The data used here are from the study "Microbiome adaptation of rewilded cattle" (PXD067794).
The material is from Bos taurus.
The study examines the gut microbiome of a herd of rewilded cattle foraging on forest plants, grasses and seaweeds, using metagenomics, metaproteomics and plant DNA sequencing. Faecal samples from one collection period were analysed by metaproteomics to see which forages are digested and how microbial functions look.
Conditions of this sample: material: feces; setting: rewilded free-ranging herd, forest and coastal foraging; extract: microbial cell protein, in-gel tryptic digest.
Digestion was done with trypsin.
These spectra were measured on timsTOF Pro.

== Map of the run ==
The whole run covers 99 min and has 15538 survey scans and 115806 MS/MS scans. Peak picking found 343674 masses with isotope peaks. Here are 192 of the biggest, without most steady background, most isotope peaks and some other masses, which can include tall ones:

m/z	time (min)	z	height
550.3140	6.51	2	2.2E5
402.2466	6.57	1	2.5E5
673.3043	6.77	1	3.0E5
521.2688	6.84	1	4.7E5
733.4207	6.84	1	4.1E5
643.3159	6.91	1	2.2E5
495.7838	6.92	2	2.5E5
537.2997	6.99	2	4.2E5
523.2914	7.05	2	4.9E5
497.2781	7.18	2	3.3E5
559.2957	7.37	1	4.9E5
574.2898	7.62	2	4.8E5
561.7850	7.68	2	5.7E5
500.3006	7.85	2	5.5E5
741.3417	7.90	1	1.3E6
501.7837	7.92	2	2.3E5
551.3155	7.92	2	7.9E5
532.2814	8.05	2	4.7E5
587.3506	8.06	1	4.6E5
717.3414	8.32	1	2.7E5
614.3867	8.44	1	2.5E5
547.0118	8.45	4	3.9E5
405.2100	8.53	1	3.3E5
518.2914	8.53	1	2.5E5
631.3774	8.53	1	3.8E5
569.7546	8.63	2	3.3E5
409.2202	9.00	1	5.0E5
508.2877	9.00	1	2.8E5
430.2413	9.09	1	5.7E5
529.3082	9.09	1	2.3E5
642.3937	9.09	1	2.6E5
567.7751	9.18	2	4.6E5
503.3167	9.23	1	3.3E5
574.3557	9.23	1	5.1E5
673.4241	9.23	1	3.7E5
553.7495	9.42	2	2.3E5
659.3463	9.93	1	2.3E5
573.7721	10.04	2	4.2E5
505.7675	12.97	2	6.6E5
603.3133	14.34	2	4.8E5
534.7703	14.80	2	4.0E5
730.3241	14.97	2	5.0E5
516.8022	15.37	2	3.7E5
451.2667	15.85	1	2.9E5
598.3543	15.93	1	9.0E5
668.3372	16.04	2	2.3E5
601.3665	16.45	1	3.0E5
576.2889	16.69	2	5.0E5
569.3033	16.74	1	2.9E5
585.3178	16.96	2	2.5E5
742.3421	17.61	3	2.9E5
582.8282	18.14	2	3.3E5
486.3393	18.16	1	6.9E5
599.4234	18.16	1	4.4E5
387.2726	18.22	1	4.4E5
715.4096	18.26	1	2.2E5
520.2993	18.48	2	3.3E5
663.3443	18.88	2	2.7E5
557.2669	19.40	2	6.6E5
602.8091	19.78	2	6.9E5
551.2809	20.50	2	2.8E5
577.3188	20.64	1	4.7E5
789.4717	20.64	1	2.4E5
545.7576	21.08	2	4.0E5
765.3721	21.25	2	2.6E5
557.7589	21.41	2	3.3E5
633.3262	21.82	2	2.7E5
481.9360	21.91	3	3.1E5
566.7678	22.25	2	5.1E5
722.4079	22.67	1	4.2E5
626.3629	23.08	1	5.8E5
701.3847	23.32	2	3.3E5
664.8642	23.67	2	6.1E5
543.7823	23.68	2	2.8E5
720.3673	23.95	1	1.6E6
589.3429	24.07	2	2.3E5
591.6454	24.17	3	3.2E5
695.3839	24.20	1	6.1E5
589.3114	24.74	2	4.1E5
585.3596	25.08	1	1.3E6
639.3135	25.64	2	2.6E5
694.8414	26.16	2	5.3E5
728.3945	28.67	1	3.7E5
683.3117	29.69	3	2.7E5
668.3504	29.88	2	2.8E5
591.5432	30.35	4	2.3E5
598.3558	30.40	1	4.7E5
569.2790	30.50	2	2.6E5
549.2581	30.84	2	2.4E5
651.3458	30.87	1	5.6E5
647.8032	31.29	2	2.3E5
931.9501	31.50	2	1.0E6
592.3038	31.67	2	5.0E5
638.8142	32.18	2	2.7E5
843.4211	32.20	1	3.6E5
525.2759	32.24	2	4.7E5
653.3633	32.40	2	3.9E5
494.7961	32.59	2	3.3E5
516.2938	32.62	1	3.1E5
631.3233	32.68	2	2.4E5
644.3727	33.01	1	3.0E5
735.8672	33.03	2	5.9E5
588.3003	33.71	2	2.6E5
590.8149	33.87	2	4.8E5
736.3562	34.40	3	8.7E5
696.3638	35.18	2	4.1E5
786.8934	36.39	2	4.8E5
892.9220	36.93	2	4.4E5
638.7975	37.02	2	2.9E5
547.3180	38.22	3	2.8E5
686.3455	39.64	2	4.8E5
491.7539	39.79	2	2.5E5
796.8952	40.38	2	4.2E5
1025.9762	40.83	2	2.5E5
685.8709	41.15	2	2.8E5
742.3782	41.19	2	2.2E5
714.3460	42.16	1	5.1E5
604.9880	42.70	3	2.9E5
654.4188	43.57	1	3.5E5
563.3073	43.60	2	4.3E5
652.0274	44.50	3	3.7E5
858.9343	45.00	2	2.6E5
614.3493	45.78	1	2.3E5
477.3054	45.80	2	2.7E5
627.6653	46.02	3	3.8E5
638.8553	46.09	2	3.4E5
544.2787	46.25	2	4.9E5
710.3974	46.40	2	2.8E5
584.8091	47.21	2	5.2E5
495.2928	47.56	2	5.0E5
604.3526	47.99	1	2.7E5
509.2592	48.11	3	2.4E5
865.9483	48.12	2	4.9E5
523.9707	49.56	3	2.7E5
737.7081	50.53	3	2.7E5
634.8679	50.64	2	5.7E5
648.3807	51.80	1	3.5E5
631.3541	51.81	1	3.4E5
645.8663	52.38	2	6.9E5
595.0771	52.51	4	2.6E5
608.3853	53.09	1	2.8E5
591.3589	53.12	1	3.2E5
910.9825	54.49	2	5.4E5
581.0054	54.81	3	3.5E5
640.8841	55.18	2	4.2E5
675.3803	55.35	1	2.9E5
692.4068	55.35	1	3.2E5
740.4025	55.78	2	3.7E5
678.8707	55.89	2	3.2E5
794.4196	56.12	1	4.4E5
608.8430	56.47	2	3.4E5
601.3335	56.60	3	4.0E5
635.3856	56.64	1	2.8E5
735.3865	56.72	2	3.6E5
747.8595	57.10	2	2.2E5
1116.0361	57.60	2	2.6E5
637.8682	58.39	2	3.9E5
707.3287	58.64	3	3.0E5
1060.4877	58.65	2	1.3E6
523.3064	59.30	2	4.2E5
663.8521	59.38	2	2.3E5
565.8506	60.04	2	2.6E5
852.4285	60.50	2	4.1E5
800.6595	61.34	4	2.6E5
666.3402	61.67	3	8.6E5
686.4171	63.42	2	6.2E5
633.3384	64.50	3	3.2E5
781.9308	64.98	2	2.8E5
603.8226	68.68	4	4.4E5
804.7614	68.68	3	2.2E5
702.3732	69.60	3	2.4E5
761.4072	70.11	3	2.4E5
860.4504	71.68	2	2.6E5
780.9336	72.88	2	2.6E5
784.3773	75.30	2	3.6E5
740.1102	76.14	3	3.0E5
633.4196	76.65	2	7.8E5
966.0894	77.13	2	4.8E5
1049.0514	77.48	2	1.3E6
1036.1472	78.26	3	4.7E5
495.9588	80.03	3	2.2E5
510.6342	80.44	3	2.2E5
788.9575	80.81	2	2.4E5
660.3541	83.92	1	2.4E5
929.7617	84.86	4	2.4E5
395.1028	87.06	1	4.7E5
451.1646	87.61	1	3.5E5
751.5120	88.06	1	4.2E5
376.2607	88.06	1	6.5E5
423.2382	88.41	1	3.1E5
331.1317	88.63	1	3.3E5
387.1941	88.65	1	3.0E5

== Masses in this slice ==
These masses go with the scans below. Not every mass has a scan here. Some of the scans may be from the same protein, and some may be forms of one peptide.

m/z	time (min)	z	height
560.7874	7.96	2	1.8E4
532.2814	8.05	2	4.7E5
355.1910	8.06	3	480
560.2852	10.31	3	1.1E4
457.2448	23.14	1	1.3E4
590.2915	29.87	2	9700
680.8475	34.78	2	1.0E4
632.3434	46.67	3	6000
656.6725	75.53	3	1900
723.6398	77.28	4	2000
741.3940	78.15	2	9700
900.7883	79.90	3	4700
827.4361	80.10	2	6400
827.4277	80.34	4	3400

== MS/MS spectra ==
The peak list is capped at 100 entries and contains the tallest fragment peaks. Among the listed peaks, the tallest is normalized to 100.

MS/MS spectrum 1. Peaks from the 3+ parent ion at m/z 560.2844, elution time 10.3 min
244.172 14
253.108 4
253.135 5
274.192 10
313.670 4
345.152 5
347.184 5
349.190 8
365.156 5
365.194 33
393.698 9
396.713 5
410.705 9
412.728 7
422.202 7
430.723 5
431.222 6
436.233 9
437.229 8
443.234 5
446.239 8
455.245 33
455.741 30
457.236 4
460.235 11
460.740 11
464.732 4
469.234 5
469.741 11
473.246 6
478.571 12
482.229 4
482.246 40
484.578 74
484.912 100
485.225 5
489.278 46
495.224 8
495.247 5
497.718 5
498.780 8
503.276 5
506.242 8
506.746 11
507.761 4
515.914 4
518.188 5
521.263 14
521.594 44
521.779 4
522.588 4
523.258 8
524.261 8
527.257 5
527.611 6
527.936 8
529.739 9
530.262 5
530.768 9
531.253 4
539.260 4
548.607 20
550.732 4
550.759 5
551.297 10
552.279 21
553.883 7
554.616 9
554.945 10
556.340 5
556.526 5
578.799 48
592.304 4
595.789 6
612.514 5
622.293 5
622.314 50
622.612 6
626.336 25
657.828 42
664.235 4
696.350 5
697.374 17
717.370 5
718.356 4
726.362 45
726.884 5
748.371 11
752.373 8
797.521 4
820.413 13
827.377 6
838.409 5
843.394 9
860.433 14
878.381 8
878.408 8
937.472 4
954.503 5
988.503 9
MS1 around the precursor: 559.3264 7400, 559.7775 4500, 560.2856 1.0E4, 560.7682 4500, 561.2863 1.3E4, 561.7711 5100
Possible peptides:
  VQHASPAGAYAHTVNR (confidence 99%)
Source protein: Intestinal-type alkaline phosphatase (ALPI, P19111)
Labelled peaks: 313.670 (y(5)++); 347.184 (b(3)-H2O); 349.190 (y(6)++); 365.194 (b(3)); 422.202 (y(7)-NH3++); 430.723 (y(7)++); 431.222 (y(7)++ 13C); 436.233 (b(4)); 457.236 (y(8)-H2O++); 484.578 (y(14)+++); 484.912 (y(14)+++ 13C); 489.278 (y(4)); 506.242 (b(5)-NH3); 521.263 (y(10)-H2O++); 523.258 (b(5)); 527.257 (b(11)++); 530.262 (y(10)++); 531.253 (int. PAGAYA); 554.616 (precursor-NH3+++); 578.799 (y(11)++); 595.789 (b(12)++); 622.314 (y(12)++); 626.336 (y(5)); 657.828 (y(13)++); 697.374 (y(6)); 726.362 (y(14)++); 748.371 (b(8)); 860.433 (y(7)); 988.503 (y(9))

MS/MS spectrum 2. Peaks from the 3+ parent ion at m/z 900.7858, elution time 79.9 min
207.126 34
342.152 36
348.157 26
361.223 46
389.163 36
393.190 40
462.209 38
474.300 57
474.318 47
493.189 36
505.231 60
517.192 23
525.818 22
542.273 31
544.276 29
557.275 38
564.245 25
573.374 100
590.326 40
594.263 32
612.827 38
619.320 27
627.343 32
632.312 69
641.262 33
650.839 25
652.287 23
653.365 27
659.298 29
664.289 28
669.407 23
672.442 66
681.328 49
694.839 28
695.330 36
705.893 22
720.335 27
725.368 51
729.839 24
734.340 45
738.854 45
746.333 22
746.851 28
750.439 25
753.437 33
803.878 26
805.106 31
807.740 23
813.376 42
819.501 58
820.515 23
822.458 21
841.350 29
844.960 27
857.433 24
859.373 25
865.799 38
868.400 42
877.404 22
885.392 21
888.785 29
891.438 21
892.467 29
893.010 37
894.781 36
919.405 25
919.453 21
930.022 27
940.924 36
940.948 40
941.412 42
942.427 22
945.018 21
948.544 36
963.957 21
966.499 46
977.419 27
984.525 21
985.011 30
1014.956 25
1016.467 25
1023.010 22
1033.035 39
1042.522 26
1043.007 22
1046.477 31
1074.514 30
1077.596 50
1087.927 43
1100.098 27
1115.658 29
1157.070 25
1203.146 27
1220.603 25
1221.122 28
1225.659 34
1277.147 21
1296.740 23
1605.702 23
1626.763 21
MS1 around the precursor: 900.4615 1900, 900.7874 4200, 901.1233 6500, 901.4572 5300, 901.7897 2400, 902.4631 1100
Possible peptides:
  IFQ(deam)DLDADKDGAVSFEEFVVLVSR (confidence 90%)
Source protein: Protein S100-A12 (S100A12, P79105)
Labelled peaks: 361.223 (y(3)); 474.300 (y(4)); 505.231 (b(4)); 573.374 (y(5)); 612.827 (y(10)++); 672.442 (y(6)); 695.330 (b(13)++); 705.893 (y(12)++); 729.839 (b(14)-H2O++); 738.854 (b(14)++); 803.878 (b(15)-NH3++); 819.501 (y(7)); 868.400 (b(16)-NH3++); 894.781 (precursor-H2O+++); 919.405 (b(8)); 941.412 (b(17)++); 948.544 (y(8)); 984.525 (y(18)++); 1014.956 (b(18)++); 1033.035 (y(19)-H2O++); 1077.596 (y(9)); 1220.603 (y(22)++)

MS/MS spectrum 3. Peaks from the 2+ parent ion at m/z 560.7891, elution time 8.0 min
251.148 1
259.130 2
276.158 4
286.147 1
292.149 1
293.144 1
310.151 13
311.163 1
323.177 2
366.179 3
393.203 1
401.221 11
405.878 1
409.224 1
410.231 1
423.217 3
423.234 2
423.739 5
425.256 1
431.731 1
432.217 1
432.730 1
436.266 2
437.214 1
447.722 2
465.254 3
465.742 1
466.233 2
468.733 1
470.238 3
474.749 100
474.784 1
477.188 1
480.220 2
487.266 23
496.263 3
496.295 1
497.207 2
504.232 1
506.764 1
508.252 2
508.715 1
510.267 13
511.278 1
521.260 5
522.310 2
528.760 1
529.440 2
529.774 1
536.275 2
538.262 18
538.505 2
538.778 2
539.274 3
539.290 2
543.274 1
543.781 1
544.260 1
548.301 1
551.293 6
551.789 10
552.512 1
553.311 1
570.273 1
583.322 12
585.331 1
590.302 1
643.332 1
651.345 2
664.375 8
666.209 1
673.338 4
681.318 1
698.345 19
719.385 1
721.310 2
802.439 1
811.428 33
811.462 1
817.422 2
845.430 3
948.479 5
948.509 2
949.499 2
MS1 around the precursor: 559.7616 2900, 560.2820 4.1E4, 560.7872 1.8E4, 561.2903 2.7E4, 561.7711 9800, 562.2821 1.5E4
Possible peptides:
  TAHIDIH(cam)KE (confidence 90%)
Source protein: Protein S100-A12 (S100A12, P79105)
Labelled peaks: 251.148 (int. HI); 259.130 (y(2)-NH3); 276.158 (y(2)); 310.151 (b(3)); 366.179 (int. HID); 423.217 (b(7)++); 423.234 (b(4)); 436.266 (int. IH(cam)K); 437.214 (int. AHID); 465.742 (y(7)-H2O++); 466.233 (y(7)-NH3++); 470.238 (y(3)); 474.749 (y(7)++); 487.266 (b(8)++); 510.267 (y(8)++); 538.262 (b(5)); 551.293 (int. DIH(cam)K); 551.789 (precursor-H2O++); 583.322 (y(4)); 651.345 (b(6)); 681.318 (y(5)-NH3); 698.345 (y(5)); 811.428 (y(6)); 845.430 (b(7)); 948.479 (y(7))

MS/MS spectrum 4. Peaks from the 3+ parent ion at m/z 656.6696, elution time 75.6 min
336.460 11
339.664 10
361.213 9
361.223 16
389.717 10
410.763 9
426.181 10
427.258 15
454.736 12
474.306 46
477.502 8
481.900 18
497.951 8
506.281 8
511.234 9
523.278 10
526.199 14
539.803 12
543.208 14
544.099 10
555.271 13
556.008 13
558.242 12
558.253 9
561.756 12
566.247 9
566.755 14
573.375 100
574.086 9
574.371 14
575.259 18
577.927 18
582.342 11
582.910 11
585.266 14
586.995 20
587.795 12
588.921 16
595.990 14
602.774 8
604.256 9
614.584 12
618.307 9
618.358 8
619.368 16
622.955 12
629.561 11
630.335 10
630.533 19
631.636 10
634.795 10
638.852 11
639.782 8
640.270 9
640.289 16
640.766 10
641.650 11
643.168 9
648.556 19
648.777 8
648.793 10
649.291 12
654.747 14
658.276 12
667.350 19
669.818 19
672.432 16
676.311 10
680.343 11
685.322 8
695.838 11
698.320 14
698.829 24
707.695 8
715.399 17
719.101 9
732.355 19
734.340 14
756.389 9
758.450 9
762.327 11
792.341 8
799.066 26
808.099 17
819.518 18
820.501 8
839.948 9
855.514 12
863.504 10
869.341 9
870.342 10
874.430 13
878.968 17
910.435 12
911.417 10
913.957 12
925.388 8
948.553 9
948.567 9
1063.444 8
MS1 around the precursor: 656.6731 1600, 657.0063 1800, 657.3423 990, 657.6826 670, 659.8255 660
Relative to scan 2, the neutral mass is about 732.35 Da lighter. Shared peaks include that scan's y(3), y(4), y(5), y(7) and y(8). Moved by the same mass, divided by the ion's charge: scan 2's b(18)++ to 648.793 (b(12)++ here).
Possible peptides:
  ADKDGAVSFEEFVVLVSR (confidence 85%)
Source protein: Protein S100-A12 (S100A12, P79105)
Labelled peaks: 361.223 (y(3)); 474.306 (y(4)); 558.253 (b(6)); 566.247 (b(11)-H2O++); 573.375 (y(5)); 575.259 (b(11)++); 639.782 (b(12)-H2O++); 640.289 (b(7)-NH3); 648.793 (b(12)++); 649.291 (b(12)++ 13C); 698.320 (b(13)++); 819.518 (y(7)); 948.553 (y(8))

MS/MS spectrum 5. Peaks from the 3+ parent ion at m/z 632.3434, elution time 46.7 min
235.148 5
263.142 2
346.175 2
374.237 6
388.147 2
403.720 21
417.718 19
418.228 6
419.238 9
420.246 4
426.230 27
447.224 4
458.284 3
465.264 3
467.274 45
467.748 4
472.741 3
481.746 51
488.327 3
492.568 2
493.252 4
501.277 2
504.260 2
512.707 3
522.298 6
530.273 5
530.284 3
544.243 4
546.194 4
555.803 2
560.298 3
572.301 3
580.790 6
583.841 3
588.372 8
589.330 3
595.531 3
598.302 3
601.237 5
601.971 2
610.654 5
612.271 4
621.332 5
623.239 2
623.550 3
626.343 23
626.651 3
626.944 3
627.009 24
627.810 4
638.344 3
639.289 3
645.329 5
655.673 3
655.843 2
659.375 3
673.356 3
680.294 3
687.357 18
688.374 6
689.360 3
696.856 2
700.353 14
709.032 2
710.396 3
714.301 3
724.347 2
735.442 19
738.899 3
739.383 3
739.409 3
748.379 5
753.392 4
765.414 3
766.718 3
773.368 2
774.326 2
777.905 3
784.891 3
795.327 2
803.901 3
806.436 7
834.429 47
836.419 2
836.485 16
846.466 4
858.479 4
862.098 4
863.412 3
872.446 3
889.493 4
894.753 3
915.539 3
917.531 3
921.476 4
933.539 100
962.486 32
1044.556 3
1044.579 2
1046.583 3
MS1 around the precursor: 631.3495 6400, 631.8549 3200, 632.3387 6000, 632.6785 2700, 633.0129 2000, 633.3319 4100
Possible peptides:
  YVRPGGGFQPTFTLVQK (confidence 99%)
Source protein: Glutathione peroxidase (GPX2, A0AAA9SE35)
Labelled peaks: 235.148 (a(2)); 263.142 (b(2)); 346.175 (int. PTF); 374.237 (y(3)); 417.718 (b(8)++); 419.238 (b(3)); 447.224 (int. PTFT); 467.274 (y(8)++); 472.741 (b(9)-H2O++); 481.746 (b(9)++); 522.298 (y(9)-H2O++); 530.273 (b(10)++); 580.790 (b(11)++); 588.372 (y(5)); 626.343 (precursor-H2O+++); 645.329 (b(12)-H2O++); 659.375 (int. PTFTLV); 687.357 (b(7)); 735.442 (y(6)); 738.899 (y(14)++); 806.436 (a(8)); 834.429 (b(8)); 836.485 (y(7)); 915.539 (y(8)-H2O); 933.539 (y(8)); 962.486 (b(9)); 1044.579 (y(9)-NH3)

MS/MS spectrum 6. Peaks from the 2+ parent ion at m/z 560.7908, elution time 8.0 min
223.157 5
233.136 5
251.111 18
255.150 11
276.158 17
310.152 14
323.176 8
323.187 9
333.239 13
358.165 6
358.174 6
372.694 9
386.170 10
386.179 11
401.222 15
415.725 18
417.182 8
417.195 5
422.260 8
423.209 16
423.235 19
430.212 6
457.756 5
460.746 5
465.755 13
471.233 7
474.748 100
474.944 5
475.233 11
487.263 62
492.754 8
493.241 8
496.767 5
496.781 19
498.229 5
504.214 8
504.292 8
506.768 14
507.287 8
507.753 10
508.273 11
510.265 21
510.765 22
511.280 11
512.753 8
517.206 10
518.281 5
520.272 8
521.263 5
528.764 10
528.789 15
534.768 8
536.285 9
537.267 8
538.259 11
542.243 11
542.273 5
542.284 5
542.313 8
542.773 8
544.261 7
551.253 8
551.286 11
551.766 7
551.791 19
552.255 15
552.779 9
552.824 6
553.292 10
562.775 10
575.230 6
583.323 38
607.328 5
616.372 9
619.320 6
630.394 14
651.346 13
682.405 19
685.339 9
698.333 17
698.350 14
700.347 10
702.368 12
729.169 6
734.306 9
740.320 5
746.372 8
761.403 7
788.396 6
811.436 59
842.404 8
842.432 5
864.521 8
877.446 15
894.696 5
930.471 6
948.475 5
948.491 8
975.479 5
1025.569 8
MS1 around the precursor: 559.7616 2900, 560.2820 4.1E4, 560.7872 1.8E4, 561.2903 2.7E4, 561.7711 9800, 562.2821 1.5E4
The same precursor as scan 3 and at about the same time. The peaks in common include that scan's b(8)++, y(2), y(4), y(5), y(6), y(7), y(7)++ and y(8)++.
Possible peptides:
  TAHIDIH(cam)KE (confidence 70%)
Source protein: Protein S100-A12 (S100A12, P79105), if the peptide is right
Labelled peaks: 276.158 (y(2)); 310.152 (b(3)); 423.209 (b(7)++); 423.235 (b(4)); 474.748 (y(7)++); 487.263 (b(8)++); 510.265 (y(8)++); 510.765 (y(8)++ 13C); 536.285 (int. IDIH(cam)); 538.259 (b(5)); 551.791 (precursor-H2O++); 583.323 (y(4)); 651.346 (b(6)); 698.350 (y(5)); 811.436 (y(6)); 930.471 (y(7)-H2O); 948.491 (y(7))

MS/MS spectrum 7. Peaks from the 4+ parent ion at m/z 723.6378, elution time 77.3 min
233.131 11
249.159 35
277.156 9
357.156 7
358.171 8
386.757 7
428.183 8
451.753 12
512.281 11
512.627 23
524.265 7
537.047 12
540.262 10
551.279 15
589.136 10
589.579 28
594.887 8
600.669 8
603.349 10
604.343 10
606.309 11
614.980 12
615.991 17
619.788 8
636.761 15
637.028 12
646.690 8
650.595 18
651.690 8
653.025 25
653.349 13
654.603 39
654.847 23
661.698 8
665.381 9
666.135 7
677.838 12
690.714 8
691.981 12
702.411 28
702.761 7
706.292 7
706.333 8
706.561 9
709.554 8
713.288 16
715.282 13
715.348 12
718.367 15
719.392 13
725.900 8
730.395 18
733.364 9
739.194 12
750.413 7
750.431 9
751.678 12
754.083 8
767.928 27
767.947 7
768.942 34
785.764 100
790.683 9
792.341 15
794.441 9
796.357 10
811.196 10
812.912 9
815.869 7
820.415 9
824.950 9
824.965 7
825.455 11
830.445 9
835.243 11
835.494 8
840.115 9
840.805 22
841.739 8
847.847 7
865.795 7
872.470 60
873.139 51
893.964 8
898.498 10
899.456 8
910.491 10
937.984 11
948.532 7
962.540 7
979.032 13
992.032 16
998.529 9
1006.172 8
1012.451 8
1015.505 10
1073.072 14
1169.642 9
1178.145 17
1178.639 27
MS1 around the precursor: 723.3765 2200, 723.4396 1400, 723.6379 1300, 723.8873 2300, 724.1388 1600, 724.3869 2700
Possible peptides:
  YIPYPLYSVFNPSDHDLVLIRLEK (confidence 90%)
Source protein: Serine protease HGFAC (HGFAC, E1BCW0)
Labelled peaks: 249.159 (a(2)); 277.156 (b(2)); 512.281 (y(13)+++); 654.603 (y(22)++++); 719.392 (y(12)++); 767.928 (y(13)++); 785.764 (y(20)+++); 824.950 (y(14)++); 825.455 (y(14)++ 13C); 840.115 (y(21)+++); 872.470 (y(22)+++); 898.498 (y(15)++); 1073.072 (y(18)++); 1169.642 (y(20)-NH3++); 1178.145 (y(20)++); 1178.639 (y(20)++ 13C)

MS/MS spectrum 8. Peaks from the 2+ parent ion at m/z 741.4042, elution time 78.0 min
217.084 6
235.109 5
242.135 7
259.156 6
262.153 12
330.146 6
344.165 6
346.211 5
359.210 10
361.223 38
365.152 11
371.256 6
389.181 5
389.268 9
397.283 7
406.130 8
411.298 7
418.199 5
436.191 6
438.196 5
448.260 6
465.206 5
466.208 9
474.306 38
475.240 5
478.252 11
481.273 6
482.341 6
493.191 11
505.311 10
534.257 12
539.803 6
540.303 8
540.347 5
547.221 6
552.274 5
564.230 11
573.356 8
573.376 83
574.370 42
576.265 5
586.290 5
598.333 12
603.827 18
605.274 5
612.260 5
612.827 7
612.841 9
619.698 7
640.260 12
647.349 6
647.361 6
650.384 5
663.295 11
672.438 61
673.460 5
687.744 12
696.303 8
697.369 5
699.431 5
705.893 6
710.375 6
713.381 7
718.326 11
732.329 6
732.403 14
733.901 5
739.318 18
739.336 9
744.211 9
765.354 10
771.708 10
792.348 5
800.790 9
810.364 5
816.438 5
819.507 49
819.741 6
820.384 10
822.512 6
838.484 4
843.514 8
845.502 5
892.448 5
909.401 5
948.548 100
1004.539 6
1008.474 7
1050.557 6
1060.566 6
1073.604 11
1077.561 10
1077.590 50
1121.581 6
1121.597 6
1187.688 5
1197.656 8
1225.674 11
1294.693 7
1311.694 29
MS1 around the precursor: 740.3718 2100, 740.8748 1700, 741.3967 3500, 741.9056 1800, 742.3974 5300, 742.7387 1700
Compared with scan 4, the neutral mass is about 486.19 Da lighter. Recurring here: that scan's y(3), y(4), y(5), y(7) and y(8).
Possible peptides:
  AVSFEEFVVLVSR (confidence 99%)
Source protein: Protein S100-A12 (S100A12, P79105)
Labelled peaks: 235.109 (int. SF); 262.153 (y(2)); 346.211 (int. FVV); 361.223 (y(3)); 411.298 (int. VVLV); 474.306 (y(4)); 493.191 (int. SFEE); 534.257 (b(5)); 573.376 (y(5)); 603.827 (y(10)-H2O++); 612.841 (y(10)++); 647.349 (y(11)-H2O++); 663.295 (b(6)); 672.438 (y(6)); 697.369 (y(12)-NH3++); 705.893 (y(12)++); 732.403 (precursor-H2O++); 792.348 (b(7)-H2O); 810.364 (b(7)); 819.507 (y(7)); 948.548 (y(8)); 1060.566 (y(9)-NH3); 1077.590 (y(9)); 1121.581 (b(10)); 1294.693 (y(11)-NH3); 1311.694 (y(11))

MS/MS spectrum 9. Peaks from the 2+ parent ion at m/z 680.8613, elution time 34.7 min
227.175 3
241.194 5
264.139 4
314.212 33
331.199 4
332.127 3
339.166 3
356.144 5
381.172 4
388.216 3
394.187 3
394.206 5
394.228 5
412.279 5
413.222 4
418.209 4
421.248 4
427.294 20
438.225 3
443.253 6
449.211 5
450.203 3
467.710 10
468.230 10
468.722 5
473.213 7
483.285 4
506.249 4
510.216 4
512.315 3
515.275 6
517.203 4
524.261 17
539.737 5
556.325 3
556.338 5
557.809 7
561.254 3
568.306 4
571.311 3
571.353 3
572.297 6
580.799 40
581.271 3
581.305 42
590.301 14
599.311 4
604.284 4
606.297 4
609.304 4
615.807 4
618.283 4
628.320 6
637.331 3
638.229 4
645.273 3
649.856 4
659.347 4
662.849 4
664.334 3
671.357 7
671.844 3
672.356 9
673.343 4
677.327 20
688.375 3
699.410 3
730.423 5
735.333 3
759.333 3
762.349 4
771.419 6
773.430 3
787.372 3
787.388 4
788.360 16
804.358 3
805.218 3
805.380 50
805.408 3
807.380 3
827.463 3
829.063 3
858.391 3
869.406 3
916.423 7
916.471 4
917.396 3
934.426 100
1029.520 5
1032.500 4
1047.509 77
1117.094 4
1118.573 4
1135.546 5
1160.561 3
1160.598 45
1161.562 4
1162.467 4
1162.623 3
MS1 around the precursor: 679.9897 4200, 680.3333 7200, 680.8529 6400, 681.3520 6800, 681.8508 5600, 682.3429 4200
Possible peptides:
  TVIIEQSW(ox)GSPK (confidence 90%)
Source protein: a variant or close relative of 60 kDa heat shock protein, mitochondrial (HSPD1, P31081)
Labelled peaks: 227.175 (int. II); 314.212 (b(3)); 331.199 (y(3)); 339.166 (y(6)++); 388.216 (y(4)); 394.187 (y(7)-H2O++); 427.294 (b(4)); 467.710 (y(8)++); 524.261 (y(9)++); 556.338 (b(5)); 572.297 (y(10)-NH3++); 580.799 (y(10)++); 581.305 (y(10)++ 13C); 590.301 (y(5)); 671.844 (precursor-H2O++); 672.356 (precursor-NH3++); 677.327 (y(6)); 771.419 (b(7)); 787.372 (y(7)-H2O); 788.360 (y(7)-NH3); 805.380 (y(7)); 916.423 (y(8)-H2O); 917.396 (y(8)-NH3); 934.426 (y(8)); 1029.520 (y(9)-H2O); 1047.509 (y(9)); 1160.598 (y(10))

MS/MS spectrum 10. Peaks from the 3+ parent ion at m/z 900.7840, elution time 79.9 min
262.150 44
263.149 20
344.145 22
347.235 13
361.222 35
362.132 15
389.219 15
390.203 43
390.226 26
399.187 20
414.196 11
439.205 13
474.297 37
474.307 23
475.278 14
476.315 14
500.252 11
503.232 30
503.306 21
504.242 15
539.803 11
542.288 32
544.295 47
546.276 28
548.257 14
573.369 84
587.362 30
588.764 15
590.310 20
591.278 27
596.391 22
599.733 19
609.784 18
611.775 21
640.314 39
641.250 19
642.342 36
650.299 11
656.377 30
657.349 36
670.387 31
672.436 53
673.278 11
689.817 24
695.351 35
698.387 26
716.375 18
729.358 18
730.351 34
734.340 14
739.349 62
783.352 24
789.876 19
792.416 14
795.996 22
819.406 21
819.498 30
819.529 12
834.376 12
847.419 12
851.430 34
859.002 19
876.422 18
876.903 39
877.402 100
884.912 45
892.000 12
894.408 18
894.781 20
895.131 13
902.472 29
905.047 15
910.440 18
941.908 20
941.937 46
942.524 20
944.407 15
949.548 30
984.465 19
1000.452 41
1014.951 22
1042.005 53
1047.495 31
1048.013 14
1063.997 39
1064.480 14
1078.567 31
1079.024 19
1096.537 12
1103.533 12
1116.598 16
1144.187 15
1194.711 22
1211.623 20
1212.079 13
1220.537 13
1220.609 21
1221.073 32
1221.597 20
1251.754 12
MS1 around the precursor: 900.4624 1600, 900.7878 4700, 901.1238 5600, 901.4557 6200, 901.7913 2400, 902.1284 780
Possible peptides:
  IFQDLDADKDGAVSFEEFVVLVSR as its M+1 isotope (confidence 55%)
  IFQ(deam)DLDADKDGAVSFEEFVVLVSR (confidence 10%)
Source protein: Protein S100-A12 (S100A12, P79105), if the peptide is right
Labelled peaks (top candidate): 262.150 (y(2)); 361.222 (y(3)); 389.219 (b(3)); 474.307 (y(4)); 504.242 (b(4)); 573.369 (y(5)); 609.784 (b(11)++); 672.436 (y(6)); 729.358 (b(14)-H2O++); 819.498 (y(7)); 876.422 (b(16)++); 894.781 (precursor-NH3+++); 1042.005 (y(19)++); 1063.997 (b(19)++)

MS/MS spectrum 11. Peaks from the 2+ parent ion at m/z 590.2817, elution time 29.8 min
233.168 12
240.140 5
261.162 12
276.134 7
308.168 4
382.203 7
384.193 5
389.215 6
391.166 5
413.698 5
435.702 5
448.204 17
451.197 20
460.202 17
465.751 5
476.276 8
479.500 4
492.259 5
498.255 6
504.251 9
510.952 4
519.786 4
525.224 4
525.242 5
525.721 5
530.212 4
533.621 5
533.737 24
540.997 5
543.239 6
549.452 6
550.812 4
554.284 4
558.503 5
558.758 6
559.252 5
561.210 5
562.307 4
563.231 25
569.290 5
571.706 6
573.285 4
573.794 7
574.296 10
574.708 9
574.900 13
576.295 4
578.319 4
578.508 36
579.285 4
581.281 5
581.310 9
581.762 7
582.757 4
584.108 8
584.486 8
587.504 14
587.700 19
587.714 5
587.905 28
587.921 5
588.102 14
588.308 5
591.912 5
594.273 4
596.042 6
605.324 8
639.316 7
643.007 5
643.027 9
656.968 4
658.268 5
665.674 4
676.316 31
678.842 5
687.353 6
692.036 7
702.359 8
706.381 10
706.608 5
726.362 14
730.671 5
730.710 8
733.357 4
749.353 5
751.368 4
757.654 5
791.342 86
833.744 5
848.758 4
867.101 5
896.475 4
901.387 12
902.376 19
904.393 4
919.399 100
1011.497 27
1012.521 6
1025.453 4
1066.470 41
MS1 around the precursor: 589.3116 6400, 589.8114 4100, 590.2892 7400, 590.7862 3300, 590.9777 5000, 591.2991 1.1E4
Possible peptides:
  IFQDLDADKD (confidence 99%)
Source protein: Protein S100-A12 (S100A12, P79105)
Labelled peaks: 233.168 (a(2)); 261.162 (b(2)); 276.134 (int. FQ); 389.215 (b(3)); 448.204 (y(4)); 451.197 (y(8)-H2O++); 460.202 (y(8)++); 504.251 (b(4)); 525.224 (y(9)-NH3++); 525.721 (y(9)-NH3++ 13C); 533.737 (y(9)++); 563.231 (y(5)); 581.281 (precursor-H2O++); 581.762 (precursor-NH3++); 676.316 (y(6)); 791.342 (y(7)); 901.387 (b(8)-NH3); 902.376 (y(8)-NH3); 919.399 (y(8)); 1066.470 (y(9))

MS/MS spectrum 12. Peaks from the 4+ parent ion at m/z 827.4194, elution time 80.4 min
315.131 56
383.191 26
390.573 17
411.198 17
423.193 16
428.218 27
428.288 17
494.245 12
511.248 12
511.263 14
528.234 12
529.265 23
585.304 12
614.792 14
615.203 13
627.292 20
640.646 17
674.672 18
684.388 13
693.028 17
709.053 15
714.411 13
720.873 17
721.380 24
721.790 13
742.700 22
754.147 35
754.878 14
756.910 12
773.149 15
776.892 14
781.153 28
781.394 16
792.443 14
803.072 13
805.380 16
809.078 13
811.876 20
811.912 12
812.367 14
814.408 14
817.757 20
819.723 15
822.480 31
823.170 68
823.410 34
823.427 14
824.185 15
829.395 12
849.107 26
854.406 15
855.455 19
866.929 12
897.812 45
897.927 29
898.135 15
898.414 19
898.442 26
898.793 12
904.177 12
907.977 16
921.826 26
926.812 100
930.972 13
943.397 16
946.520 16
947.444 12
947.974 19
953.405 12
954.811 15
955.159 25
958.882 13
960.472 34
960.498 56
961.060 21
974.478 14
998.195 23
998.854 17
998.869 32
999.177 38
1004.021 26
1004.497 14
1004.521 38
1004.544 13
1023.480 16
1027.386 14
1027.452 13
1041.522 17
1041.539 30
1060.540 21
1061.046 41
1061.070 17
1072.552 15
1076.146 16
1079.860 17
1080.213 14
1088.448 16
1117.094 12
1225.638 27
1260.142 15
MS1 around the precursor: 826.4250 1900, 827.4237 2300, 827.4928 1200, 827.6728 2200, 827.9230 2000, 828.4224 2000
Possible peptides:
  ANELTSELDTLILVTADHSHVFSFGGYTLR (confidence 90%)
Source protein: Intestinal-type alkaline phosphatase (ALPI, P19111)
Labelled peaks: 315.131 (b(3)); 428.218 (b(4)); 511.248 (b(5)-H2O); 529.265 (b(5)); 781.153 (y(28)++++); 803.072 (b(22)+++); 811.876 (y(14)++); 823.170 (precursor-NH3++++); 823.427 (precursor-NH3++++ 13C); 897.812 (y(24)+++); 897.927 (y(16)++); 926.812 (y(25)+++); 960.472 (b(18)-NH3++); 960.498 (y(26)+++); 998.195 (y(27)+++); 1004.021 (y(18)++); 1004.521 (y(18)++ 13C); 1060.540 (y(19)++); 1061.046 (y(19)++ 13C); 1117.094 (y(20)++)

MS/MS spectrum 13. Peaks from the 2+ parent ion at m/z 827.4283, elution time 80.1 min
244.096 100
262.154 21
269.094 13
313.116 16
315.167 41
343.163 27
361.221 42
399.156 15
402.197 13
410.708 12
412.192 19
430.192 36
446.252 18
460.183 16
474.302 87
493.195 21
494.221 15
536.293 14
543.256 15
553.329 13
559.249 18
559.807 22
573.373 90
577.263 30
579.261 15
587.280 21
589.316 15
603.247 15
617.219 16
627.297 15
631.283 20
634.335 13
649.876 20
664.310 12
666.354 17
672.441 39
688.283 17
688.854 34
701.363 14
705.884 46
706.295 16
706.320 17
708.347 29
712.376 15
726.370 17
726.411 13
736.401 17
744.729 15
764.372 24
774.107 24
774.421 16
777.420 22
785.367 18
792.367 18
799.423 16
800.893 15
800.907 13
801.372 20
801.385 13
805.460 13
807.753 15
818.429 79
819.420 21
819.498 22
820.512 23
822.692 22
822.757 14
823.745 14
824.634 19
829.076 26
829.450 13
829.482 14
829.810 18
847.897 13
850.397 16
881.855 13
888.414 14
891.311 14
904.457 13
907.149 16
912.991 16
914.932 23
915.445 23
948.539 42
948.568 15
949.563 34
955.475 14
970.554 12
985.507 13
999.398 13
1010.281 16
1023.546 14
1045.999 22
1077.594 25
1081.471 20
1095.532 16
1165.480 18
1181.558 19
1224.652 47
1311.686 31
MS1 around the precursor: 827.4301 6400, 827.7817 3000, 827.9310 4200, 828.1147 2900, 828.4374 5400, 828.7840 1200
Against scan 8, this peptide measures about 172.05 Da heavier. Recurring here: that scan's y(4), y(5), y(6), y(7), y(8), y(9), y(11) and y(12)++. Shifted by that mass: that scan's b(5) to 706.295 (b(7) here).
Possible peptides:
  DGAVSFEEFVVLVSR (confidence 99%)
Source protein: Protein S100-A12 (S100A12, P79105)
Labelled peaks: 244.096 (b(3)); 262.154 (y(2)); 315.167 (a(4)); 343.163 (b(4)); 361.221 (y(3)); 402.197 (a(5)); 430.192 (b(5)); 474.302 (y(4)); 493.195 (int. SFEE); 559.249 (b(6)-H2O); 573.373 (y(5)); 577.263 (b(6)); 672.441 (y(6)); 688.283 (b(7)-H2O); 705.884 (y(12)++); 706.295 (b(7)); 818.429 (precursor-H2O++); 819.498 (y(7)); 948.539 (y(8)); 1077.594 (y(9)); 1081.471 (b(10)); 1224.652 (y(10)); 1311.686 (y(11))

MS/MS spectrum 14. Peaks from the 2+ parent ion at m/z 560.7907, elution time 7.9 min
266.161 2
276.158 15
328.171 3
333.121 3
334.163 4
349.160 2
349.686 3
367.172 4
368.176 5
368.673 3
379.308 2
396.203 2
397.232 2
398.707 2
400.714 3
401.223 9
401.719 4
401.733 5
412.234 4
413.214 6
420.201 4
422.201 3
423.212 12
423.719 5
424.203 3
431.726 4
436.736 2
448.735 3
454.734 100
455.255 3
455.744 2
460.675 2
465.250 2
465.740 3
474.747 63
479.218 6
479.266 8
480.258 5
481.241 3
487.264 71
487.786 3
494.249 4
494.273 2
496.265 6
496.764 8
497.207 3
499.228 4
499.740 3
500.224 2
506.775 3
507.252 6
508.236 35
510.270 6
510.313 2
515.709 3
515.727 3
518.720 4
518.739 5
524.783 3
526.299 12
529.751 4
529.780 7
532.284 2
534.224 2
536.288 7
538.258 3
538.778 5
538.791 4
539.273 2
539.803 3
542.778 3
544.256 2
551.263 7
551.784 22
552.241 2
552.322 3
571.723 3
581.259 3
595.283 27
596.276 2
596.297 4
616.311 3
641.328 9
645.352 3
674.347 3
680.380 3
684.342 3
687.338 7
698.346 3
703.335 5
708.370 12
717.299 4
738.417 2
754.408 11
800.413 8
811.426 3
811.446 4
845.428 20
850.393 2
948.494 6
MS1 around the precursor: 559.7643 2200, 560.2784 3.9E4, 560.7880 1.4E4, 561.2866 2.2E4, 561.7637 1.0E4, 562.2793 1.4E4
Possible peptides: none found

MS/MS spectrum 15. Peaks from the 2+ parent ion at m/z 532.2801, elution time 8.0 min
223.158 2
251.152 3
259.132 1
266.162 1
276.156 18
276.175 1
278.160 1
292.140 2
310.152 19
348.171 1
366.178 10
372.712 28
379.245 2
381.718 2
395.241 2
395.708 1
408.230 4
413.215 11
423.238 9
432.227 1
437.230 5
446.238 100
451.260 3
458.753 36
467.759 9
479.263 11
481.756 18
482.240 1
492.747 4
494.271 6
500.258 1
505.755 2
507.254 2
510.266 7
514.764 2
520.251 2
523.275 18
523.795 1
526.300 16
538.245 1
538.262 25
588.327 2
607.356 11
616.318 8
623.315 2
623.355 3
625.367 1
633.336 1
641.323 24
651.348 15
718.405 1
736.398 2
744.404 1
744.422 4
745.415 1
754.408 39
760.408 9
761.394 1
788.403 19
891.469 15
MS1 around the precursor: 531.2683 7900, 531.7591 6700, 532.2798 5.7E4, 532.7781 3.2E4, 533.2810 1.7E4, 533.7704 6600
Against scan 3, this peptide measures about 57.02 Da lighter. The peaks in common include that scan's b(3), b(4), b(5), b(6) and y(2). Shifted by that mass, divided by the ion's charge: scan 3's b(7) to 788.403, b(8)++ to 458.753, y(3) to 413.215, y(4) to 526.300, y(5) to 641.323.
Possible peptides:
  TAHIDIHKE (confidence 99%)
Source protein: Protein S100-A12 (S100A12, P79105)
Labelled peaks: 251.152 (int. HI); 259.132 (y(2)-NH3); 266.162 (int. HK); 276.156 (y(2)); 292.140 (b(3)-H2O); 310.152 (b(3)); 366.178 (int. HID); 379.245 (int. IHK); 395.241 (a(4)); 413.215 (y(3)); 423.238 (b(4)); 437.230 (y(7)-H2O++); 446.238 (y(7)++); 458.753 (b(8)++); 479.263 (int. HIDI); 481.756 (y(8)++); 494.271 (int. DIHK); 510.266 (a(5)); 520.251 (b(5)-H2O); 523.275 (precursor-H2O++); 526.300 (y(4)); 538.262 (b(5)); 623.315 (y(5)-H2O); 623.355 (a(6)); 633.336 (b(6)-H2O); 641.323 (y(5)); 651.348 (b(6)); 736.398 (y(6)-H2O); 754.408 (y(6)); 760.408 (a(7)); 788.403 (b(7)); 891.469 (y(7))

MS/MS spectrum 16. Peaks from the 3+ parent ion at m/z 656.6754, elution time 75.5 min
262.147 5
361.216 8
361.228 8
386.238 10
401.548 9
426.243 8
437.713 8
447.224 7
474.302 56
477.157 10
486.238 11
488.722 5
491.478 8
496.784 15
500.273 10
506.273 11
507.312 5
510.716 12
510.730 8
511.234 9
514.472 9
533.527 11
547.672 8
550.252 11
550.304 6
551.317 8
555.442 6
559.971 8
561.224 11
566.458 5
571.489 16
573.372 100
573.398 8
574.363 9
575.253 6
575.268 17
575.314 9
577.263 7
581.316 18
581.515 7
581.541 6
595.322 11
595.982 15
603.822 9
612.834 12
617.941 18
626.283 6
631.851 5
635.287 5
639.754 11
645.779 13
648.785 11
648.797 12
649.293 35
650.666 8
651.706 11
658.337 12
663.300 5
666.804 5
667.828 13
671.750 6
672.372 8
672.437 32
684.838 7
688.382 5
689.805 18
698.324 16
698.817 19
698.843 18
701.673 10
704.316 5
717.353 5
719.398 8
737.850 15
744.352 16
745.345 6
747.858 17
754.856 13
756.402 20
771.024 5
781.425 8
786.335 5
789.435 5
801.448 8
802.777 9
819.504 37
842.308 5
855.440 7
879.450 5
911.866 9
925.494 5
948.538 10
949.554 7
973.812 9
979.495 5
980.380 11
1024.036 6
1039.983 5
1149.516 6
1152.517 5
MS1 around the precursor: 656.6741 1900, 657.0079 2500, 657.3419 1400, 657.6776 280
Same precursor as scan 4 and at about the same time. Recurring here: scan 4's b(11)++, b(12)++, b(13)++, y(3), y(4), y(5), y(7) and y(8).
Possible peptides:
  ADKDGAVSFEEFVVLVSR (confidence 90%)
Source protein: Protein S100-A12 (S100A12, P79105)
Labelled peaks: 262.147 (y(2)); 361.216 (y(3)); 474.302 (y(4)); 510.730 (b(10)++); 511.234 (b(10)++ 13C); 573.372 (y(5)); 575.253 (b(11)++); 603.822 (y(10)-H2O++); 612.834 (y(10)++); 648.785 (b(12)++); 650.666 (precursor-H2O+++); 672.437 (y(6)); 689.805 (b(13)-NH3++); 698.324 (b(13)++); 744.352 (b(8)); 747.858 (b(14)++); 819.504 (y(7)); 948.538 (y(8)); 1149.516 (b(11))

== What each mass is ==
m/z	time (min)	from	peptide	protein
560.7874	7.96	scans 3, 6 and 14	TAHIDIH(cam)KE	S100A12
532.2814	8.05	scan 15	TAHIDIHKE	S100A12
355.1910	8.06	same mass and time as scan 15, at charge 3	TAHIDIHKE	S100A12
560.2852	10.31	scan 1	VQHASPAGAYAHTVNR	ALPI
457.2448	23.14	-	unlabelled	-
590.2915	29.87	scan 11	IFQDLDADKD	S100A12
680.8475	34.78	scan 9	TVIIEQSW(ox)GSPK	a variant or close relative of HSPD1
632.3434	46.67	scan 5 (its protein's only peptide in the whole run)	YVRPGGGFQPTFTLVQK	GPX2 (rests on one peptide)
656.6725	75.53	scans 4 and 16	ADKDGAVSFEEFVVLVSR	S100A12
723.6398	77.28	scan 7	YIPYPLYSVFNPSDHDLVLIRLEK	HGFAC
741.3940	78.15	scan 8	AVSFEEFVVLVSR	S100A12
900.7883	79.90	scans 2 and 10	IFQ(deam)DLDADKDGAVSFEEFVVLVSR	S100A12
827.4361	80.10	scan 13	DGAVSFEEFVVLVSR	S100A12
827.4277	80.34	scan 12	ANELTSELDTLILVTADHSHVFSFGGYTLR	ALPI

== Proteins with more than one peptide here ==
- Scans 1 and 12: 2 peptides of Intestinal-type alkaline phosphatase (ALPI, P19111). These scans cover residues 170-185 and 360-389 of its 533 residues.
- Scans 2, 3, 4, 8, 11, 13, 15 and 16: 6 peptides of Protein S100-A12 (S100A12, P79105). These scans cover residues 57-80 and 84-92 of its 92 residues. Scans 6 and 10 may belong here too.